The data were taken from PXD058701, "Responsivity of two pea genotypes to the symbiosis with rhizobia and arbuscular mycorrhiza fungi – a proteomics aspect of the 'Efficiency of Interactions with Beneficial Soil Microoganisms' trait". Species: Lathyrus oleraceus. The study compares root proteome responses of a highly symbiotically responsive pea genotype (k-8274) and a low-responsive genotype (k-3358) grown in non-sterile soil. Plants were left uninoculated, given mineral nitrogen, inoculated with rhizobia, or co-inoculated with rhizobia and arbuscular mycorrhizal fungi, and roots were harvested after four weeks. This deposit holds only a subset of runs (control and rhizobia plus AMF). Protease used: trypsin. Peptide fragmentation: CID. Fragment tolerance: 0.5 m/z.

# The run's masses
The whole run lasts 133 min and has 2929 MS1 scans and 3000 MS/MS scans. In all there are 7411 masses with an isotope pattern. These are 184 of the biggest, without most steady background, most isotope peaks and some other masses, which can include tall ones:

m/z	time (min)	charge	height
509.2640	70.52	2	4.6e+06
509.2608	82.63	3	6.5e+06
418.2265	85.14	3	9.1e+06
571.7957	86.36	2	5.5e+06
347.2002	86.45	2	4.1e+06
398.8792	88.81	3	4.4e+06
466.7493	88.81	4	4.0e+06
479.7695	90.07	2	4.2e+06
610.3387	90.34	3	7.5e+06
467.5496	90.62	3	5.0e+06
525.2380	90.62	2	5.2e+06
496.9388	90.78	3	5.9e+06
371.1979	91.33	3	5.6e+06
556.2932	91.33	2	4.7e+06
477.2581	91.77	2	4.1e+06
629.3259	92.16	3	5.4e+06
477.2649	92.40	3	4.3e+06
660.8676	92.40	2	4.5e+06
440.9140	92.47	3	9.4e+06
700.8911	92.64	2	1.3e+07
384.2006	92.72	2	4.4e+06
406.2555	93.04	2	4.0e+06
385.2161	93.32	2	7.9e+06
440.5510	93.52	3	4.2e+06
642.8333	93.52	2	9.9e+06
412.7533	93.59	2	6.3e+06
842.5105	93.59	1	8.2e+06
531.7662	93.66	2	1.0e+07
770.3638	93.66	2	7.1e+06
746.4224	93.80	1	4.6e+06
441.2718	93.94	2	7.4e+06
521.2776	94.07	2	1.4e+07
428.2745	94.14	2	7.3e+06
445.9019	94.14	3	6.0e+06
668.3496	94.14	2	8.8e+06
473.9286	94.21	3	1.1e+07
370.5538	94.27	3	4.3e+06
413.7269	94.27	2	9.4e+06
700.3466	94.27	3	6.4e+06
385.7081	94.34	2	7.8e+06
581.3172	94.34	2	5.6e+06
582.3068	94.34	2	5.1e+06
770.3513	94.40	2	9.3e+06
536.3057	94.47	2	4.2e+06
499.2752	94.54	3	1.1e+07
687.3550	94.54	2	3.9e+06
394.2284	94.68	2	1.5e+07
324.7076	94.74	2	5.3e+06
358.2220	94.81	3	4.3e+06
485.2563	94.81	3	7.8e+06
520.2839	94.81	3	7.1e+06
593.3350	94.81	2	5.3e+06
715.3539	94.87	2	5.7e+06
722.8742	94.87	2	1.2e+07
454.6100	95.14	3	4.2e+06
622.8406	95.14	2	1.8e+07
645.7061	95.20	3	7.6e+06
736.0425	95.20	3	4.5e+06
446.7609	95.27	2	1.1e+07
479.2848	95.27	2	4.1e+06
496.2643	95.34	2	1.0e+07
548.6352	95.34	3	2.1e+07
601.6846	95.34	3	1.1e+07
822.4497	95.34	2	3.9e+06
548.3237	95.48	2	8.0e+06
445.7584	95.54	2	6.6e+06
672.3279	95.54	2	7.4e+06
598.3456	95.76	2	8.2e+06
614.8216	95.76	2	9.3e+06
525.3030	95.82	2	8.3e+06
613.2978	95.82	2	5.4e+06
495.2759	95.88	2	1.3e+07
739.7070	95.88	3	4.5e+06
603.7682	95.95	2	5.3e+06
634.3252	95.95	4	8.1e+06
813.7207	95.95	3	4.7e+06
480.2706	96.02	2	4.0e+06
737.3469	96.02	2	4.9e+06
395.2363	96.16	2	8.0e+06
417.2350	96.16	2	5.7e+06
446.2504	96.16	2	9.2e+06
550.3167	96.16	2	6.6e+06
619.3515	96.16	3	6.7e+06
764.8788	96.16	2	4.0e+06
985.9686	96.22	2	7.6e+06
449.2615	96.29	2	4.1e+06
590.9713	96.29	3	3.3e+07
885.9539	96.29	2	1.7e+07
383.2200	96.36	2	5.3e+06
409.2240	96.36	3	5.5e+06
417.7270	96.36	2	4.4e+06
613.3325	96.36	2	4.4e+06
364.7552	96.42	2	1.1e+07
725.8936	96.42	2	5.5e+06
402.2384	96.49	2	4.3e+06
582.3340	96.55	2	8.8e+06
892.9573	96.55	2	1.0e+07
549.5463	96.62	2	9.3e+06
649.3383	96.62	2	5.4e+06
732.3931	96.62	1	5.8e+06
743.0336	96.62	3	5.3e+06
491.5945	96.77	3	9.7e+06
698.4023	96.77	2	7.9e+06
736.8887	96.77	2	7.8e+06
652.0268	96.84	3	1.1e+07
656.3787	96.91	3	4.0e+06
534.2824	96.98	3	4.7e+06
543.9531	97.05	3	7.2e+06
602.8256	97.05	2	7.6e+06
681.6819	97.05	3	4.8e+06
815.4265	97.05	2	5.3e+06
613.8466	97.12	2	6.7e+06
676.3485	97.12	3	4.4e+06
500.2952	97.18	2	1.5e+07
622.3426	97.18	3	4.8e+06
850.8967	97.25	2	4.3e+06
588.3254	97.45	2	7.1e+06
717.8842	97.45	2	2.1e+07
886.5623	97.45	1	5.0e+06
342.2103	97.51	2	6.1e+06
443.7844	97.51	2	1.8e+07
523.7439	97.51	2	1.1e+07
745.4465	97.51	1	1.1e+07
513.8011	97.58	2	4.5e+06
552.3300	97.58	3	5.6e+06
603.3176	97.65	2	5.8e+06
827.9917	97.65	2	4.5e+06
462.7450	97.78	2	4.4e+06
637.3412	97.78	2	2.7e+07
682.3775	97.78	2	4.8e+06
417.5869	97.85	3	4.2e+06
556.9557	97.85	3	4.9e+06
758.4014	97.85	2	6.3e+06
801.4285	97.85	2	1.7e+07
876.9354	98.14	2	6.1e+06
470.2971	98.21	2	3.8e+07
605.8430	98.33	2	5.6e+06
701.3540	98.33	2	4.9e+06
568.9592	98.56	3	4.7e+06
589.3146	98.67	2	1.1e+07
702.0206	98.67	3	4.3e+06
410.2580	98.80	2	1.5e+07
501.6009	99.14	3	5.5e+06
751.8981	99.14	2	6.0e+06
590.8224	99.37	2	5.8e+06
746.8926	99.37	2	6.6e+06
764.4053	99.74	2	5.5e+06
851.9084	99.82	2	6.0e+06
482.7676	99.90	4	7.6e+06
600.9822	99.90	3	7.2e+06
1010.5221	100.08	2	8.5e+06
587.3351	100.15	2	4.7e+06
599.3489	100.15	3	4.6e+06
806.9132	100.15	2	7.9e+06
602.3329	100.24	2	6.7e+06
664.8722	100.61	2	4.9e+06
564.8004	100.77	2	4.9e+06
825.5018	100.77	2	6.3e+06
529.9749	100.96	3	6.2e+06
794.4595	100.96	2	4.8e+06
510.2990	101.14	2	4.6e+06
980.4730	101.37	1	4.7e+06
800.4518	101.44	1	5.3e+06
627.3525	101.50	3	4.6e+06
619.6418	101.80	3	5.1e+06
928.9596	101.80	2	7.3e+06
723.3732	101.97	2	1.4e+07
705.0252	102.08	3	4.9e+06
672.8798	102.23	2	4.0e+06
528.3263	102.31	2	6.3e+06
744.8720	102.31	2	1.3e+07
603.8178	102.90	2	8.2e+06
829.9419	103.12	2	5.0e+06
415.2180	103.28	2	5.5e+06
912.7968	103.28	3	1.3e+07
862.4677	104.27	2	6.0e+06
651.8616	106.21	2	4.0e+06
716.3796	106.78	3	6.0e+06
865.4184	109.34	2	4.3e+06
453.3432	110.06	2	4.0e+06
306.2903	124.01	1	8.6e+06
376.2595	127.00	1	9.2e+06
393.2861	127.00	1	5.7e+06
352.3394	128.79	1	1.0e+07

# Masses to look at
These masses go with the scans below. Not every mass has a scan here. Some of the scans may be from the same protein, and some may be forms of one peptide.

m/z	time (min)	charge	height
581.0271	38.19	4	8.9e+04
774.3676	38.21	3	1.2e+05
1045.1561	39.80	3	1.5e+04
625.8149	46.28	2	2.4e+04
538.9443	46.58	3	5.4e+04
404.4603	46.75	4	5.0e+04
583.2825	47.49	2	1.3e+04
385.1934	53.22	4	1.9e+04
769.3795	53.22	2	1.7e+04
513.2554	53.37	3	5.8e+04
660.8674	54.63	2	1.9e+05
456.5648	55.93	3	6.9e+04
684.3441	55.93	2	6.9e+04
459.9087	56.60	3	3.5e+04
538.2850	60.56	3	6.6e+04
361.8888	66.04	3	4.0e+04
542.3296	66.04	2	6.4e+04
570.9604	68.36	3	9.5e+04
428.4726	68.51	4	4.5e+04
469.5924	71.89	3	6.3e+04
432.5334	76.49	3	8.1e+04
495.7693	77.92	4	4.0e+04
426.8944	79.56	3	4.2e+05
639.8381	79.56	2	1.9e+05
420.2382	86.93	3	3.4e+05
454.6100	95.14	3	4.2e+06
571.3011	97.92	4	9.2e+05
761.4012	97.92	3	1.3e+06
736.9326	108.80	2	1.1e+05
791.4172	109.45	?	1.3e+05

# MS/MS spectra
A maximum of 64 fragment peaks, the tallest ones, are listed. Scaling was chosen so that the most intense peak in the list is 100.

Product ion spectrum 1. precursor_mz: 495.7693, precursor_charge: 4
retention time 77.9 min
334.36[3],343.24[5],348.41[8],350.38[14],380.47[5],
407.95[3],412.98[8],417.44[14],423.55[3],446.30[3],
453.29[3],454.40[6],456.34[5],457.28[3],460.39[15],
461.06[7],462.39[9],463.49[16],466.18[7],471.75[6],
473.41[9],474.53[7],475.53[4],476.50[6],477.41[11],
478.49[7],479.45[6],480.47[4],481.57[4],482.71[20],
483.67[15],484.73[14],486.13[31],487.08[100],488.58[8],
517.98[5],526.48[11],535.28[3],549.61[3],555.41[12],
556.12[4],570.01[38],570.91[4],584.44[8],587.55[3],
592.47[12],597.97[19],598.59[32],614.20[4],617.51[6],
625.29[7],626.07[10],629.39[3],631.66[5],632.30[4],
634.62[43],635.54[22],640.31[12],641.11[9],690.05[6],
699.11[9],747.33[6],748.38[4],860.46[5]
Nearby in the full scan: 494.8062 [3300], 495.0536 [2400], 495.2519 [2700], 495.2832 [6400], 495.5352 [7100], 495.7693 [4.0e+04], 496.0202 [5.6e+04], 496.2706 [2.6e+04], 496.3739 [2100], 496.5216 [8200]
ID: STKPGLEESQEQIHKIR
How sure: 98%
Peaks accounted for:
- 634.62: y10^2+
- 570.01: y9^2+
- 555.41: y14^3+
- 526.48: y8^2+
- 699.11: y11^2+
- 462.39: y7^2+
- 584.44: b6

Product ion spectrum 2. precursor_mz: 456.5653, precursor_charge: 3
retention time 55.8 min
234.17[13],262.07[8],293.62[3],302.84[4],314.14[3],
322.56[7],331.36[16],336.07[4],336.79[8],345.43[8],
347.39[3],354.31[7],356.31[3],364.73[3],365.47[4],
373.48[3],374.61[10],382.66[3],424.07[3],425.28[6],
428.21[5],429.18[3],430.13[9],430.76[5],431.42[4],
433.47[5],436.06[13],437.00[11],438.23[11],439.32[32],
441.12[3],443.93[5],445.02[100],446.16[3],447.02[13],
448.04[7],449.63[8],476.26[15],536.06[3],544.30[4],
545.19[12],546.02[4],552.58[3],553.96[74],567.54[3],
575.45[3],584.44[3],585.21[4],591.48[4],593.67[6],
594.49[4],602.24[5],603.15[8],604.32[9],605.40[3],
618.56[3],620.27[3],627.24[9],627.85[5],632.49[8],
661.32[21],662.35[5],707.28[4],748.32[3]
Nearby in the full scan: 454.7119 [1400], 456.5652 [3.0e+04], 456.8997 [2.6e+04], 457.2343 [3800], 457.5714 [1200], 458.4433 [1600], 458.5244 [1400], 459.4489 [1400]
ID: NFKETSGQETVK
How sure: 99%
Peaks accounted for:
- 553.96: y10^2+
- 661.32: y6
- 331.36: y6^2+
- 476.26: y4
- 234.17: a2
- 447.02: b8^2+
- 374.61: y7^2+
- 604.32: y5
- 627.24: y11^2+
- 262.07: b2
- 345.43: b6-H2O^2+
- 662.35: y6 iso1
- 707.28: b6
- 620.27: b5
- 605.40: y5 iso1
- 748.32: y7

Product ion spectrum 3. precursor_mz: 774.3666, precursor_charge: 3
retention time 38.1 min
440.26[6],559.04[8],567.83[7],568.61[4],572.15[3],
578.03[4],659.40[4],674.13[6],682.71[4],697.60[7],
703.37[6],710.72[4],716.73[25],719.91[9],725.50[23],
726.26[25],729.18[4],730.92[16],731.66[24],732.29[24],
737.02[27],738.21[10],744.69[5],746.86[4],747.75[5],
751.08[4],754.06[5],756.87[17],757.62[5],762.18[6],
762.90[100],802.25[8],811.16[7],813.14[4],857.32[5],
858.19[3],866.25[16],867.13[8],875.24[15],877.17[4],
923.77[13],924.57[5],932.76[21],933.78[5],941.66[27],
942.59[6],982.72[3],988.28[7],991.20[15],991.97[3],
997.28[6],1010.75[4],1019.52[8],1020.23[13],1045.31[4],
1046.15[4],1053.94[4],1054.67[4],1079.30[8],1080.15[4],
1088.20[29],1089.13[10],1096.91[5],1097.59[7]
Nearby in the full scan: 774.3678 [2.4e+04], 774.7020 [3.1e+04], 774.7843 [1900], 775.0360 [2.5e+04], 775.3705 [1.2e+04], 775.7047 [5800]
ID: (+42.01)-ATNEDQKQTESGRHQEVGHK
How sure: 99%
Peaks accounted for:
- 1088.20: b19^2+
- 737.02: y19^3+
- 941.66: b16^2+
- 932.76: y16^2+ or b16-H2O^2+
- 991.20: b17^2+
- 875.24: y15^2+
- 1019.52: b18^2+
- 567.83: y10^2+
- 746.86: y13^2+

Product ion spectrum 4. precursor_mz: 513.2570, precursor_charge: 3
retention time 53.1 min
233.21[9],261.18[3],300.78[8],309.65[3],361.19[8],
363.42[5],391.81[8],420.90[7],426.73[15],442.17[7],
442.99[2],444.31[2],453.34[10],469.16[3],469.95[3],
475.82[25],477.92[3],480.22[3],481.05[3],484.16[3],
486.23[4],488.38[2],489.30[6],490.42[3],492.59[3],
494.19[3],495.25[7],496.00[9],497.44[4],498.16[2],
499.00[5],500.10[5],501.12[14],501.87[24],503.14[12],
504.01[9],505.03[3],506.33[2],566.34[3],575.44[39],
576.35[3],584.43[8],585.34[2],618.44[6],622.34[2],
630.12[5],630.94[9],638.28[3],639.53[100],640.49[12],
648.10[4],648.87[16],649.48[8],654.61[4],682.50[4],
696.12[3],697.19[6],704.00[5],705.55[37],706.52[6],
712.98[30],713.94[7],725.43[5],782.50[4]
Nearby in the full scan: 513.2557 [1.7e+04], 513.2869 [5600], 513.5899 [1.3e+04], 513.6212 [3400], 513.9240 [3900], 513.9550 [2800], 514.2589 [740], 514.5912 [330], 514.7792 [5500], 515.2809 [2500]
ID: IFKDEASEEKGER
How sure: 99%
Peaks accounted for:
- 639.53: y11^2+
- 575.44: y10^2+
- 712.98: y12^2+
- 475.82: y12^3+
- 426.73: y11^3+
- 453.34: y8^2+
- 233.21: a2
- 361.19: y3
- 489.30: y4
- 261.18: b2

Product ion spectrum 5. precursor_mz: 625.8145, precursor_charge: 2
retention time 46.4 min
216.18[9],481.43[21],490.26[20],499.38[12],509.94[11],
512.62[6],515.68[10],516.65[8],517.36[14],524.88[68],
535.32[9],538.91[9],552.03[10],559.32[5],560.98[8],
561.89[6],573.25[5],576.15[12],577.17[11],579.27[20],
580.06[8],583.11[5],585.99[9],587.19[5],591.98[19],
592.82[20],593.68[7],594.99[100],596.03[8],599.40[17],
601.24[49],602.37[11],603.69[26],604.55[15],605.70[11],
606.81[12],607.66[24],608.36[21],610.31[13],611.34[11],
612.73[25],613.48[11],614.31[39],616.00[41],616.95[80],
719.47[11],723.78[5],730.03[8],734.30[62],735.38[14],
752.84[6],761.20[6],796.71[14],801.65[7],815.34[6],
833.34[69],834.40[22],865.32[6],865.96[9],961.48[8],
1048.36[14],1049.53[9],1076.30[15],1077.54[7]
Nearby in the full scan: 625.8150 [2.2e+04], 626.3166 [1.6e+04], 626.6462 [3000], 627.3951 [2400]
ID: TTSKVDETVDR
How sure: 99%
Peaks accounted for:
- 616.95: precursor-H2O^2+
- 833.34: y7
- 524.88: y9^2+
- 734.30: y6
- 614.31: b6-H2O
- 834.40: y7 iso1
- 481.43: y8^2+ or b9^2+
- 490.26: y4
- 1076.30: b10
- 517.36: b5
- 1048.36: y9
- 735.38: y6 iso1
- 499.38: b5-H2O
- 1049.53: y9 iso1
- 961.48: y8 or b9
- 761.20: b7
- 815.34: y7-H2O

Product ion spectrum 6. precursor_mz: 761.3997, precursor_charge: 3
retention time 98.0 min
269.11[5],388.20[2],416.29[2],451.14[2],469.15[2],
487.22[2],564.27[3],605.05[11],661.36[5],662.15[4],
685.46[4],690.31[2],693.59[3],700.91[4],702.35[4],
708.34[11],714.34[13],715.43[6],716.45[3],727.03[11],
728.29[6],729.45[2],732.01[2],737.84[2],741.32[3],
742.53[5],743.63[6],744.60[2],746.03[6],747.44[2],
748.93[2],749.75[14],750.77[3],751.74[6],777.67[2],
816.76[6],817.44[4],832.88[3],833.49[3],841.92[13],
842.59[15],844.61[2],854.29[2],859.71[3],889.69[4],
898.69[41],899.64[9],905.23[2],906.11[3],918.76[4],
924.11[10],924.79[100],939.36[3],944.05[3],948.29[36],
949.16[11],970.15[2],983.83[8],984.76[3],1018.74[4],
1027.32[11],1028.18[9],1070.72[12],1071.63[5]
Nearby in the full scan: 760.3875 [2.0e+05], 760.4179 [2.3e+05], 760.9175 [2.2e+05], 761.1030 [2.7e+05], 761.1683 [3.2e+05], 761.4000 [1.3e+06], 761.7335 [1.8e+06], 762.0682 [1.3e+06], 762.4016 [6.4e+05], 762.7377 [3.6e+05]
ID: AASSAVLETMIGEHAVSPDLKR
How sure: 99%
Peaks accounted for:
- 924.79: b19-H2O^2+
- 898.69: y16^2+
- 948.29: y17^2+
- 841.92: y15^2+
- 714.34: y20^3+
- 1070.72: y20^2+
- 1027.32: y19^2+
- 605.05: y11^2+
- 727.03: y13^2+
- 983.83: y18^2+
- 661.36: y12^2+
- 388.20: b5
- 416.29: y3
- 487.22: b6

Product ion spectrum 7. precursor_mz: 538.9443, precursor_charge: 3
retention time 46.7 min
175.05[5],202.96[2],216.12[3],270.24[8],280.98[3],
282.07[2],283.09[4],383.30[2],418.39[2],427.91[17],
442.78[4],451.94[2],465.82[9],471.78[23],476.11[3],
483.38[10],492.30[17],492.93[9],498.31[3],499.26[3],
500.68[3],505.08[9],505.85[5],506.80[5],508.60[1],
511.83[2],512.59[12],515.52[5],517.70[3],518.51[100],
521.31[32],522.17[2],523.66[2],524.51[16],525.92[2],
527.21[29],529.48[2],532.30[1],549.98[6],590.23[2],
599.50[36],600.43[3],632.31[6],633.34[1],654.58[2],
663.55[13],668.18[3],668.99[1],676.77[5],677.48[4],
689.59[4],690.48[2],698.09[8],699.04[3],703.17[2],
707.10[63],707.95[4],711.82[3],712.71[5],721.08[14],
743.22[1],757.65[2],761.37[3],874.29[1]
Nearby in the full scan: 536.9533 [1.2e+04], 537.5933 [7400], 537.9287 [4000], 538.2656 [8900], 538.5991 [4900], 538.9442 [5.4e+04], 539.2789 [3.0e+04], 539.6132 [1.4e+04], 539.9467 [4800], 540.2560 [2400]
ID: TTSKVDETVDRAHR
How sure: 99%
Peaks accounted for:
- 707.10: y12^2+
- 599.50: y10^2+
- 521.31: y4-H2O
- 471.78: y12^3+
- 427.91: y7^2+
- 492.30: y8^2+
- 721.08: b13^2+
- 663.55: y11^2+
- 483.38: y8-H2O^2+
- 270.24: y4^2+
- 549.98: y9^2+
- 632.31: b6
- 761.37: b7
- 522.17: y4-H2O iso1
- 633.34: b6 iso1

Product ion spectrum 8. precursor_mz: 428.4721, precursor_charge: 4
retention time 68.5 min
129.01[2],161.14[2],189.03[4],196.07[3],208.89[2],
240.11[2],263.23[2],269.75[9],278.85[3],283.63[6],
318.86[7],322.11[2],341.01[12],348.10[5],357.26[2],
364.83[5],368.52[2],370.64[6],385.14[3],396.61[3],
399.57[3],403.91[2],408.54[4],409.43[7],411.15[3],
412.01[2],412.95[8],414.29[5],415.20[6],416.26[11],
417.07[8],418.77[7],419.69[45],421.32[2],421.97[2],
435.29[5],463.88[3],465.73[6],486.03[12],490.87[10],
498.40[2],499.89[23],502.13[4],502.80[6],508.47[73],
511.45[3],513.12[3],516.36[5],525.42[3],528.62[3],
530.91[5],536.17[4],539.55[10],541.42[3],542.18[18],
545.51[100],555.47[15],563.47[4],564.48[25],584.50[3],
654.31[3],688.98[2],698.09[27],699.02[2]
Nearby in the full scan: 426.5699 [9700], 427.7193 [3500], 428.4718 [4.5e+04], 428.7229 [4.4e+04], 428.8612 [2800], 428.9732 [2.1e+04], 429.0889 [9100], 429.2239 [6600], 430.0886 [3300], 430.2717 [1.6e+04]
ID: STKPGLEESQEQIHK
How sure: 99%
Peaks accounted for:
- 508.47: y13^3+
- 698.09: y12^2+
- 564.48: y9^2+
- 499.89: y8^2+
- 542.18: y14^3+
- 555.47: y9-H2O^2+
- 490.87: y8-H2O^2+
- 189.03: b2
- 525.42: y4
- 654.31: y5

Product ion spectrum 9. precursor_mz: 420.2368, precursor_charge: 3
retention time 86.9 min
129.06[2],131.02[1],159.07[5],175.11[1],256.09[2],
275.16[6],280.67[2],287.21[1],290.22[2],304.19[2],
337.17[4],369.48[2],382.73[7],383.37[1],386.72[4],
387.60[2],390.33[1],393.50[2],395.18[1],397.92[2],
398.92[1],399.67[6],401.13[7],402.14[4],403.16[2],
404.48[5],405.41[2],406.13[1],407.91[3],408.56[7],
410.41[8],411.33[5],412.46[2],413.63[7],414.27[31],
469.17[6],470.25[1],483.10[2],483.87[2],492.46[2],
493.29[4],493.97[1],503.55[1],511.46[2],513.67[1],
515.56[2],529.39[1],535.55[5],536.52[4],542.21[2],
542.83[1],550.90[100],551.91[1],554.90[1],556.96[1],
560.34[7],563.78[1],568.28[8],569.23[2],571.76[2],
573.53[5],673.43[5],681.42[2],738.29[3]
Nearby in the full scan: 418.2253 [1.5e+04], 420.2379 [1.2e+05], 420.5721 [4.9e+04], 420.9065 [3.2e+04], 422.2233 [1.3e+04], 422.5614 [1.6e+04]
ID: GTDNVVLGVEKK
How sure: 99%
Peaks accounted for:
- 550.90: y10^2+
- 414.27: precursor-H2O^3+
- 568.28: b6-H2O
- 560.34: y5
- 275.16: y2
- 469.17: b5-H2O
- 673.43: y6
- 159.07: b2
- 337.17: y6^2+
- 386.72: y7^2+
- 280.67: y5^2+
- 569.23: b6-H2O iso1
- 470.25: b5-H2O iso1

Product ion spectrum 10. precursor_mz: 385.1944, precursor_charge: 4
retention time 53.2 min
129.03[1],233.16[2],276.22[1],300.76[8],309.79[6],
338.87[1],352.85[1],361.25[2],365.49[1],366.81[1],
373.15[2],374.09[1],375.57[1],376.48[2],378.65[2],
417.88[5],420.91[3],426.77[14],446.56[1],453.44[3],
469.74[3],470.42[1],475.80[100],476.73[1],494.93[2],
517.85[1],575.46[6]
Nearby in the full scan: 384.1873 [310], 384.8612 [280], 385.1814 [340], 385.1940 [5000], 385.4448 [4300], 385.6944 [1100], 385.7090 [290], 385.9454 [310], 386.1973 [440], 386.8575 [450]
Same neutral mass as scan 4, in a different charge state and at about the same time. Recurring here: that scan's y8^2+, y10^2+, y11^3+ and y12^3+.
ID: IFKDEASEEKGER
How sure: 99%
Peaks accounted for:
- 475.80: y12^3+
- 426.77: y11^3+
- 300.76: y5-H2O^2+
- 309.79: y5^2+
- 575.46: y10^2+
- 417.88: y7^2+
- 453.44: y8^2+

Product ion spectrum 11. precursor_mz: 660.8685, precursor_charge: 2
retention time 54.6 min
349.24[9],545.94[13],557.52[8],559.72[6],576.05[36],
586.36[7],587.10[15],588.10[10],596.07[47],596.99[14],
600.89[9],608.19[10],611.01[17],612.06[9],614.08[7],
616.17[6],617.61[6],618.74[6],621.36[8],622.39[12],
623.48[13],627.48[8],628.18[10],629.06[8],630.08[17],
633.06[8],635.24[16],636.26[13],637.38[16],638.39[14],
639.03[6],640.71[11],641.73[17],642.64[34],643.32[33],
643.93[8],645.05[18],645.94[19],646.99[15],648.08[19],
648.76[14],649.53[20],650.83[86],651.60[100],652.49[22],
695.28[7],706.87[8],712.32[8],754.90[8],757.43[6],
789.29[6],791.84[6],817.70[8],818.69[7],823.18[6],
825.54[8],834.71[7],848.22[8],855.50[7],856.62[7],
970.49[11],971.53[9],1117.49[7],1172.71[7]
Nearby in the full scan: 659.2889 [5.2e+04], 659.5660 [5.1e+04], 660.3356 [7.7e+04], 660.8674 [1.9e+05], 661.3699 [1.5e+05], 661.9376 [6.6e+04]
ID: no reliable match

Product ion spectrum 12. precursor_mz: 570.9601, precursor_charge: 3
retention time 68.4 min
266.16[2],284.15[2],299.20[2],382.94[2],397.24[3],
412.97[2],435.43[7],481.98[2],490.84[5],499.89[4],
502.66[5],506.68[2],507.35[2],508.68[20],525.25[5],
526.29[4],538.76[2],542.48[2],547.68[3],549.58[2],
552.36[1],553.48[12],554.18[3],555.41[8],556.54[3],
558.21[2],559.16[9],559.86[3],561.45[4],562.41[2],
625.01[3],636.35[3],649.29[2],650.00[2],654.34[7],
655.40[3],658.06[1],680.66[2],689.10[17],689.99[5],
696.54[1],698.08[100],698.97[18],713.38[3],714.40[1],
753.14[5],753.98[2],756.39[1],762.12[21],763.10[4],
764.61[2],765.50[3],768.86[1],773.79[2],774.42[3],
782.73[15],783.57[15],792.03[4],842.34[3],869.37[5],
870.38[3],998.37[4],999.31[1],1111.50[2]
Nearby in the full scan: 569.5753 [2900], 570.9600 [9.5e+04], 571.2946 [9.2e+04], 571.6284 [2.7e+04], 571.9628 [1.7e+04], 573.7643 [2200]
The same neutral mass as scan 8, in a different charge state and at about the same time. The peaks in common include that scan's y4, y5, y8^2+, y12^2+ and y13^3+.
ID: STKPGLEESQEQIHK
How sure: 99%
Peaks accounted for:
- 698.08: y12^2+
- 762.12: y13^2+
- 508.68: y13^3+
- 782.73: b14^2+
- 555.41: y9-H2O^2+
- 654.34: y5
- 435.43: y7^2+
- 525.25: y4
- 869.37: y7
- 499.89: y8^2+
- 998.37: y8
- 397.24: y3
- 655.40: y5 iso1
- 713.38: b7
- 870.38: y7 iso1
- 842.34: b8
- 636.35: y5-H2O
- 284.15: y2
- 299.20: b3-H2O
- 266.16: y2-H2O
- 714.40: b7 iso1
- 999.31: y8 iso1

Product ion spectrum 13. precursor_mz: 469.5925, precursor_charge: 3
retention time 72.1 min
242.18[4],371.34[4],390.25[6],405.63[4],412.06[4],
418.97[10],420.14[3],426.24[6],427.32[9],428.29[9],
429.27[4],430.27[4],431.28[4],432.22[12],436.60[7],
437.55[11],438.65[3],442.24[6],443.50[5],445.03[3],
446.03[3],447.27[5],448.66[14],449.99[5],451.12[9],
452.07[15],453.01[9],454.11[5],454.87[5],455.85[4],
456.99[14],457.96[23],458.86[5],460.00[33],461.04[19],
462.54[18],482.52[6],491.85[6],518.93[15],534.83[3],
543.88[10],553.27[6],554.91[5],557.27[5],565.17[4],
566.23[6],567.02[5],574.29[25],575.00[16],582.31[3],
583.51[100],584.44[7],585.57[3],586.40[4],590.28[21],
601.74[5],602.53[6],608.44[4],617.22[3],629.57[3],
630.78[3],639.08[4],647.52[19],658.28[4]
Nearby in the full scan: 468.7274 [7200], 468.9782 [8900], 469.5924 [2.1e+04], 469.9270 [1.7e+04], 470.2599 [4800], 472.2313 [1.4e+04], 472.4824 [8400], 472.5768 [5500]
ID: IKELSGPEYSRK
How sure: 99%
Peaks accounted for:
- 583.51: y10^2+
- 647.52: y11^2+
- 462.54: y8^2+
- 518.93: y9^2+
- 432.22: y11^3+
- 543.88: b10-H2O^2+
- 418.97: y7^2+ or b8-H2O^2+
- 242.18: b2
- 371.34: b3

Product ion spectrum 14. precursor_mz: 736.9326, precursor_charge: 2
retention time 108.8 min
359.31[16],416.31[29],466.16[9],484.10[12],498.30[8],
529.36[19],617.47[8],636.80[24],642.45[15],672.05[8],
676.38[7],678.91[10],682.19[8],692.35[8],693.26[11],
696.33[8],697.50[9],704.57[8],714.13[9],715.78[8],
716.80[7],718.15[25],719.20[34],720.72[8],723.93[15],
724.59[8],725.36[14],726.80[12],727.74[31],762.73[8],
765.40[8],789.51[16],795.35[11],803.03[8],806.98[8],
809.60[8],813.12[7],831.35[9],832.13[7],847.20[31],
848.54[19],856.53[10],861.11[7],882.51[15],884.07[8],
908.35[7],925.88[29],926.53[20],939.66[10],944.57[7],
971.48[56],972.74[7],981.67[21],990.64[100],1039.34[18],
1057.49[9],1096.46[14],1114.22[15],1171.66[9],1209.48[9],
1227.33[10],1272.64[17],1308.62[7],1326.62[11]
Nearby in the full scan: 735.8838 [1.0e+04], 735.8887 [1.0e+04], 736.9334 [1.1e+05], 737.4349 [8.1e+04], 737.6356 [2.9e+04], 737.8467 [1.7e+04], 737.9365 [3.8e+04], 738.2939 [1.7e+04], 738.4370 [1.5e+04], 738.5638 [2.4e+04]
ID: SITSIDDVLIGLVK
How sure: 99%
Peaks accounted for:
- 971.48: y9
- 727.74: precursor-H2O^2+
- 416.31: y4
- 636.80: y12^2+
- 926.53: b9-H2O
- 529.36: y5
- 1272.64: y12
- 359.31: y3
- 642.45: y6
- 1096.46: b11-H2O
- 1326.62: b13
- 856.53: y8
- 1171.66: y11
- 1057.49: b10
- 831.35: b8
- 617.47: b6
- 944.57: b9
- 1308.62: b13-H2O

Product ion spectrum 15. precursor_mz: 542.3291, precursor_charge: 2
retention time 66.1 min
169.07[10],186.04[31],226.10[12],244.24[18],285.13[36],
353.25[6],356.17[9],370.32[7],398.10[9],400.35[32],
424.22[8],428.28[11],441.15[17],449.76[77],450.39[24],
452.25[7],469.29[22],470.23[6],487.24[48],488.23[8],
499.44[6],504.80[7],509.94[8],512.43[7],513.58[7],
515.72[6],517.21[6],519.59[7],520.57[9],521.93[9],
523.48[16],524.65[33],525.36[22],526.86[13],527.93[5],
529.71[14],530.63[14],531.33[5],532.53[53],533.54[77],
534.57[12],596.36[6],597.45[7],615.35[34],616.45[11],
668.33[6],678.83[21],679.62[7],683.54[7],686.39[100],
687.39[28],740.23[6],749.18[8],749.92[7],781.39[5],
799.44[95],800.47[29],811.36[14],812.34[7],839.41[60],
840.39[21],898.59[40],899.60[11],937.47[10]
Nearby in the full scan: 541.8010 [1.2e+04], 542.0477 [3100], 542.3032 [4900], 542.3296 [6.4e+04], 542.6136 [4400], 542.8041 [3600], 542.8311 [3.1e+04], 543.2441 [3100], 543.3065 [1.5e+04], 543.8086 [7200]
ID: GQVIAKPGSVK
How sure: 99%
Peaks accounted for:
- 686.39: y7
- 799.44: y8
- 533.54: precursor-H2O^2+
- 449.76: y9^2+
- 487.24: y5
- 898.59: y9
- 285.13: b3
- 615.35: y6
- 400.35: y8^2+
- 186.04: b2
- 800.47: y8 iso1
- 687.39: y7 iso1
- 469.29: b5
- 244.24: y5^2+
- 616.45: y6 iso1
- 899.60: y9 iso1
- 169.07: b2-NH3
- 937.47: b10
- 398.10: b4
- 488.23: y5 iso1
- 452.25: b5-NH3
- 504.80: y10-H2O^2+
- 370.32: a4
- 668.33: y7-H2O
- 781.39: y8-H2O

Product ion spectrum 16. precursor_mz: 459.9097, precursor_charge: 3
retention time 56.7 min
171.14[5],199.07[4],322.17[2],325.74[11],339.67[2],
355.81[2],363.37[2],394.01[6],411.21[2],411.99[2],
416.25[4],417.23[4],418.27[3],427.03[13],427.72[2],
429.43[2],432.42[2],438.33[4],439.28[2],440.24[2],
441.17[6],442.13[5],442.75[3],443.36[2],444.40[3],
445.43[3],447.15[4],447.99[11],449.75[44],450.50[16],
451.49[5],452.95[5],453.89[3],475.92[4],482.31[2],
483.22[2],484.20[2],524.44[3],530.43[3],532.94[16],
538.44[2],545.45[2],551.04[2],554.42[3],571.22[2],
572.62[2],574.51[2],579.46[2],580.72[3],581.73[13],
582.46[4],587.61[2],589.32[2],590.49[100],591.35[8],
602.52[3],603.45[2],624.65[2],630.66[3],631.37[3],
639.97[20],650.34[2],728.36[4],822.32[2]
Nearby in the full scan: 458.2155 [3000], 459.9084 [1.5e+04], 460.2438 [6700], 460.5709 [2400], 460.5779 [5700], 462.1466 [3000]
ID: VVDNKGDAEKFR
How sure: 99%
Peaks accounted for:
- 590.49: y10^2+
- 639.97: y11^2+
- 450.50: y3
- 532.94: y9^2+
- 427.03: y11^3+
- 581.73: y10-H2O^2+ or y10-NH3^2+
- 325.74: y5^2+
- 171.14: a2
- 451.49: y3 iso1
- 199.07: b2
- 728.36: b7
- 475.92: y8^2+
- 650.34: y5
- 579.46: y4
- 822.32: y7

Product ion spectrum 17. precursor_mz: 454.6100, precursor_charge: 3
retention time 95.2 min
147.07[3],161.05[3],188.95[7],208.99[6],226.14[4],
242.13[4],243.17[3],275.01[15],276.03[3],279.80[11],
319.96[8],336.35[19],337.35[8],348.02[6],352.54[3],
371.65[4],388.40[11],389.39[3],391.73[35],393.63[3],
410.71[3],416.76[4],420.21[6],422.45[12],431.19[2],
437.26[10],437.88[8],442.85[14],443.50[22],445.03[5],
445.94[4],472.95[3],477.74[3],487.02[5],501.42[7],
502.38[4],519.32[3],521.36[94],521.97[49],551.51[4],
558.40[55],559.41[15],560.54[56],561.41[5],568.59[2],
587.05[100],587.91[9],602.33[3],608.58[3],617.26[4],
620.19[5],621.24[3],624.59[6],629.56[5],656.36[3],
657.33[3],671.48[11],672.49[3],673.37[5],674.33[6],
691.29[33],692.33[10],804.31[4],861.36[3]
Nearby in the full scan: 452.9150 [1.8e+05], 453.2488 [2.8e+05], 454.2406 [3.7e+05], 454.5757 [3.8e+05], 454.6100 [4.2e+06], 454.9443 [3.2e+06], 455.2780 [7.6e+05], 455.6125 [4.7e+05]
ID: NKFETAIGILKK
How sure: 99%
Peaks accounted for:
- 560.54: y10^2+
- 558.40: y5
- 691.29: b6
- 336.35: y6^2+
- 275.01: y2
- 559.41: y5 iso1
- 422.45: y8^2+ or b8-H2O^2+
- 671.48: y6
- 279.80: y5^2+
- 388.40: y3
- 692.33: b6 iso1
- 501.42: y4
- 624.59: y11^2+
- 673.37: b6-H2O
- 226.14: b2-NH3
- 602.33: b5-H2O
- 147.07: y1
- 519.32: b4
- 672.49: y6 iso1
- 861.36: b8
- 389.39: y3 iso1
- 431.19: b8^2+

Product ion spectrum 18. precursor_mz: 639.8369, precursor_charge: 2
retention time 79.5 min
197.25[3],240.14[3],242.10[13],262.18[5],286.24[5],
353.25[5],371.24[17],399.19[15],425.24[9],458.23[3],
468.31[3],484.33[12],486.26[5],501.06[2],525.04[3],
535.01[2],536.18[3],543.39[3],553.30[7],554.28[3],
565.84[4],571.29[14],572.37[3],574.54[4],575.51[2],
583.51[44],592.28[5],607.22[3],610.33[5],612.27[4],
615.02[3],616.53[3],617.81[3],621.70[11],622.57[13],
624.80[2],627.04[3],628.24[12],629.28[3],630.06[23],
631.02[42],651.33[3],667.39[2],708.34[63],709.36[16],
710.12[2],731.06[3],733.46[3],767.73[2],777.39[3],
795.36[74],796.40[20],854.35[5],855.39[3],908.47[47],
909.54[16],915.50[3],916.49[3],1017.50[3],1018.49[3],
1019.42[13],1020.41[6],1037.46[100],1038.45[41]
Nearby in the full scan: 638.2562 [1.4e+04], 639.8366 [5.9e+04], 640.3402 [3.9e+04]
Against scan 13, the neutral mass is about 128.10 Da lighter. The peaks in common include that scan's b2 and b3. Shifted by that mass, divided by the ion's charge: scan 13's y11^2+ to 583.51 (y10^2+ here).
ID: IKELSGPEYSR
How sure: 99%
Peaks accounted for:
- 1037.46: y9
- 795.36: y7
- 708.34: y6
- 908.47: y8
- 583.51: y10^2+
- 631.02: precursor-H2O^2+
- 1038.45: y9 iso1
- 796.40: y7 iso1
- 371.24: b3
- 909.54: y8 iso1
- 709.36: y6 iso1
- 571.29: b5
- 1019.42: y9-H2O
- 242.10: b2
- 484.33: b4
- 628.24: b6
- 425.24: y3
- 553.30: b5-H2O
- 353.25: b3-H2O
- 610.33: b6-H2O
- 262.18: y2
- 651.33: y5
- 572.37: b5 iso1
- 777.39: y7-H2O
- 1017.50: b9
- 543.39: a5
- 536.18: y4-H2O
- 629.28: b6 iso1

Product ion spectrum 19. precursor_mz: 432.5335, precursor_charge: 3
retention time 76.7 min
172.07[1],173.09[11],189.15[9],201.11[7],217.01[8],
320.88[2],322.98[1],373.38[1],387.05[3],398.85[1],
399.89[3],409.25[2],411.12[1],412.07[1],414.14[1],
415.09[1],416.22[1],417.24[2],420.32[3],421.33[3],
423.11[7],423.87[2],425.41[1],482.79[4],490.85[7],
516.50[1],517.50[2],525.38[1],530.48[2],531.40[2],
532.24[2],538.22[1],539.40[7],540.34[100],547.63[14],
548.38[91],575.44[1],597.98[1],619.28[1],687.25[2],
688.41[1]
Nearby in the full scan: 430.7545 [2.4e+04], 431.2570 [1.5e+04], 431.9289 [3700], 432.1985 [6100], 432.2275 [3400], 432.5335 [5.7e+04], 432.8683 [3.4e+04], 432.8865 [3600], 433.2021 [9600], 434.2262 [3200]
ID: no reliable match

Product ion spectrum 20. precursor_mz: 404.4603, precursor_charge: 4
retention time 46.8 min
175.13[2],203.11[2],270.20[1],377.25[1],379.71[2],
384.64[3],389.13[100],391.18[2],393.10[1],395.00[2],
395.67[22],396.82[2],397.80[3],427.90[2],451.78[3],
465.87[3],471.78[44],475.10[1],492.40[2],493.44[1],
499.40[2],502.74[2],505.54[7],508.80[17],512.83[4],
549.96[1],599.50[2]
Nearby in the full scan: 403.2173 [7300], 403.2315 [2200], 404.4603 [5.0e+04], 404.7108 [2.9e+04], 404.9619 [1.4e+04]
The same neutral mass as scan 7, at another charge and at about the same time. Recurring here: that scan's y7^2+, y8^2+ and y12^3+.
ID: TTSKVDETVDRAHR
How sure: 99%
Peaks accounted for:
- 471.78: y12^3+
- 505.54: y13^3+
- 492.40: y8^2+
- 427.90: y7^2+

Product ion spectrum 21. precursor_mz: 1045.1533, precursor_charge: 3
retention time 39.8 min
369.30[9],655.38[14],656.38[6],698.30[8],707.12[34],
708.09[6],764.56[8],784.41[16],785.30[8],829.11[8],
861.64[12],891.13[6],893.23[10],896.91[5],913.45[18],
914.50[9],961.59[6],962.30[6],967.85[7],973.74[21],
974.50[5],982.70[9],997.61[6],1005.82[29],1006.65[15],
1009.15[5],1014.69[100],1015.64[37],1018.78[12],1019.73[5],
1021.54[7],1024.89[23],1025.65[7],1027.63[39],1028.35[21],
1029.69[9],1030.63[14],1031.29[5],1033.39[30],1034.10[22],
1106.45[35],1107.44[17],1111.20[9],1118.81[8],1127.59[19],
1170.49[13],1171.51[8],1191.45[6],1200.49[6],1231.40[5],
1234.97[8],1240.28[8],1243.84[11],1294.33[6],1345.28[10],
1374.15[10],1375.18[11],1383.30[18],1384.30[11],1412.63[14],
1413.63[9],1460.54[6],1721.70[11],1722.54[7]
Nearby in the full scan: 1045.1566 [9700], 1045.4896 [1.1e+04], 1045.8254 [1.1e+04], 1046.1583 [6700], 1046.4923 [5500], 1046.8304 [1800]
ID: no confident match

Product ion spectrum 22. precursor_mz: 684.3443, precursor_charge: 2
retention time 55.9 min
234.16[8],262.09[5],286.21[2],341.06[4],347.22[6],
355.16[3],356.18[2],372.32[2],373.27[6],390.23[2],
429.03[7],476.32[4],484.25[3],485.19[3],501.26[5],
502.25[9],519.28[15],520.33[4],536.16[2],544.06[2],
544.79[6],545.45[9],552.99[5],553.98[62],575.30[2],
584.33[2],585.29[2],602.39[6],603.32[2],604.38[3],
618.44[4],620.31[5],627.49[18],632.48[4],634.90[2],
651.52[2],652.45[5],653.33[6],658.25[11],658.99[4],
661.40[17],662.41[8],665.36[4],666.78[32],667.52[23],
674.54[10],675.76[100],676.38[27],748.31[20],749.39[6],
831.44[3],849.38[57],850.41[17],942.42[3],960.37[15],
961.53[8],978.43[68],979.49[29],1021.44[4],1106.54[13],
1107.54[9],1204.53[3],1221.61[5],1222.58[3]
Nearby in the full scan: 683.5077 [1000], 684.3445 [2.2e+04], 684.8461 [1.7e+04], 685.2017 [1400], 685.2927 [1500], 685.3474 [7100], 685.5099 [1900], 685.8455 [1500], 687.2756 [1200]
The same neutral mass as scan 2, at another charge and at about the same time. Shared peaks include that scan's b2, b5, y4, y5, y6, y7, y10^2+ and y11^2+.
ID: NFKETSGQETVK
How sure: 99%
Peaks accounted for:
- 978.43: y9
- 553.98: y10^2+
- 849.38: y8
- 979.49: y9 iso1
- 748.31: y7
- 627.49: y11^2+
- 850.41: y8 iso1
- 661.40: y6
- 519.28: b4
- 960.37: y9-H2O
- 1106.54: y10
- 502.25: b4-NH3
- 1107.54: y10 iso1
- 234.16: a2
- 961.53: y9-H2O iso1
- 662.41: y6 iso1
- 749.39: y7 iso1
- 373.27: b3-NH3
- 347.22: y3
- 620.31: b5
- 1221.61: b11
- 262.09: b2
- 501.26: b4-H2O
- 1021.44: b9
- 520.33: b4 iso1
- 476.32: y4
- 831.44: y8-H2O
- 604.38: y5
- 1204.53: b11-NH3
- 1222.58: b11 iso1
- 390.23: b3

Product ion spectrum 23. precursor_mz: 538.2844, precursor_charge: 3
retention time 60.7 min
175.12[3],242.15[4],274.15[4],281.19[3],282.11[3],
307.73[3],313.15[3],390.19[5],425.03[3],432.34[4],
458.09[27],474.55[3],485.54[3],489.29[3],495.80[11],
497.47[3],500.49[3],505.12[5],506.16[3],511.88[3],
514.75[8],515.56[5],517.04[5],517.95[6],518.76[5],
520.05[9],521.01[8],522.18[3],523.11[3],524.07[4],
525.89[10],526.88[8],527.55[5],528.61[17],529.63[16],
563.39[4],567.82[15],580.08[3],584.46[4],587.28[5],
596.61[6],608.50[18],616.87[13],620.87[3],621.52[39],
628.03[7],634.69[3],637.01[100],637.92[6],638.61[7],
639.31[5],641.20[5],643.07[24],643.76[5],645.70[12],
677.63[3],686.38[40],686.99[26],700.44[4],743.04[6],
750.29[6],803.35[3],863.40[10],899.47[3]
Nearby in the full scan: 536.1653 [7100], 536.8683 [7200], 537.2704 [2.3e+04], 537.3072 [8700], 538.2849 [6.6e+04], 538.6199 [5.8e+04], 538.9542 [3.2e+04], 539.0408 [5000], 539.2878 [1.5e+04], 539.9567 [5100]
ID: AGIVGGSTVKESHAGSR
How sure: 99%
Peaks accounted for:
- 637.01: y13^2+
- 686.38: y14^2+
- 458.09: y14^3+
- 643.07: b8
- 608.50: y12^2+
- 495.80: y15^3+
- 514.75: y16^3+
- 524.07: b7-H2O
- 485.54: y9^2+

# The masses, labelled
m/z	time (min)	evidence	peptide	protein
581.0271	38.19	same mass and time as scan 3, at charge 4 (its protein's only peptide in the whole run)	(+42.01)-ATNEDQKQTESGRHQEVGHK	caffeoyl-CoA O-methyltransferase (A0A9D4VQD5) (rests on one peptide)
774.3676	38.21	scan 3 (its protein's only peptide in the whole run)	(+42.01)-ATNEDQKQTESGRHQEVGHK	caffeoyl-CoA O-methyltransferase (A0A9D4VQD5) (rests on one peptide)
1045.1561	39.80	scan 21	unassigned	-
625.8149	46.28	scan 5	TTSKVDETVDR	6-phosphogluconate dehydrogenase, decarboxylating (A0A9D4VGJ8)
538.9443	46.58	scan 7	TTSKVDETVDRAHR	6-phosphogluconate dehydrogenase, decarboxylating (A0A9D4VGJ8)
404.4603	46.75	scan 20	TTSKVDETVDRAHR	6-phosphogluconate dehydrogenase, decarboxylating (A0A9D4VGJ8)
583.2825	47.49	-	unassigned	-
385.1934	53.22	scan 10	IFKDEASEEKGER	CCT-beta (A0A9D4XY30)
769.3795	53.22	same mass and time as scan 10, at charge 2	IFKDEASEEKGER	CCT-beta (A0A9D4XY30)
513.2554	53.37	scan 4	IFKDEASEEKGER	CCT-beta (A0A9D4XY30)
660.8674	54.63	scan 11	unassigned	-
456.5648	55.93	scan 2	NFKETSGQETVK	Proteasome subunit alpha type (A0A9D5AU69)
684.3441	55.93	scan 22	NFKETSGQETVK	Proteasome subunit alpha type (A0A9D5AU69)
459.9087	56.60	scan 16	VVDNKGDAEKFR	CCT-beta (A0A9D4XY30)
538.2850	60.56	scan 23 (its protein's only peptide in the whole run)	AGIVGGSTVKESHAGSR	Adenylyl cyclase-associated protein (A0A9D5A099) (rests on one peptide)
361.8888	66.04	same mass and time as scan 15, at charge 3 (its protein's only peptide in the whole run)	GQVIAKPGSVK	Elongation factor Tu (A0A9D4XX16) (rests on one peptide)
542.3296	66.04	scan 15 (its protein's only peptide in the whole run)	GQVIAKPGSVK	Elongation factor Tu (A0A9D4XX16) (rests on one peptide)
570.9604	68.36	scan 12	STKPGLEESQEQIHK	40S ribosomal protein S20-2 (A0A9D5A0Y9)
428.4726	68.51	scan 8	STKPGLEESQEQIHK	40S ribosomal protein S20-2 (A0A9D5A0Y9)
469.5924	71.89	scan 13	IKELSGPEYSRK	Chalcone-flavonone isomerase family protein (A0A9D5ADT0)
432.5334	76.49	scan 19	unassigned	-
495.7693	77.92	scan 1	STKPGLEESQEQIHKIR	40S ribosomal protein S20-2 (A0A9D5A0Y9)
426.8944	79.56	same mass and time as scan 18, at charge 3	IKELSGPEYSR	Chalcone-flavonone isomerase family protein (A0A9D5ADT0)
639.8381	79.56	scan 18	IKELSGPEYSR	Chalcone-flavonone isomerase family protein (A0A9D5ADT0)
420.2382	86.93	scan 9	GTDNVVLGVEKK	Proteasome subunit alpha type (A0A9D5AU69)
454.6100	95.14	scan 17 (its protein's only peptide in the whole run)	NKFETAIGILKK	ATP synthase 24 kDa subunit, mitochondrial (A0A9D4VI41) (rests on one peptide)
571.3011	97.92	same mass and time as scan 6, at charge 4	AASSAVLETMIGEHAVSPDLKR	Chalcone-flavonone isomerase family protein (A0A9D5ADT0)
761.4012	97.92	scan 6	AASSAVLETMIGEHAVSPDLKR	Chalcone-flavonone isomerase family protein (A0A9D5ADT0)
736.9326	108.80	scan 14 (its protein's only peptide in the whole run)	SITSIDDVLIGLVK	V-type proton ATPase subunit H (A0A9D5AQX7) (rests on one peptide)
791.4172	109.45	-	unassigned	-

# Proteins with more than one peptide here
- Scans 1, 8 and 12: 2 peptides of 40S ribosomal protein S20-2 (KIW84_074759, A0A9D5A0Y9). These scans cover residues 8-24 of its 122 residues.
- Scans 2, 9 and 22: 2 peptides of Proteasome subunit alpha type (KIW84_043071, A0A9D5AU69). These scans cover residues 38-49 and 177-188 of its 249 residues.
- Scans 4, 10 and 16: 2 peptides of CCT-beta (KIW84_034237, A0A9D4XY30). These scans cover residues 6-18 and 140-151 of its 527 residues.
- Scans 5, 7 and 20: 2 peptides of 6-phosphogluconate dehydrogenase, decarboxylating (KIW84_070766, A0A9D4VGJ8). These scans cover residues 38-51 of its 492 residues.
- Scans 6, 13 and 18: 3 peptides of Chalcone-flavonone isomerase family protein (KIW84_066406, A0A9D5ADT0). These scans cover residues 100-111 and 184-205 of its 224 residues.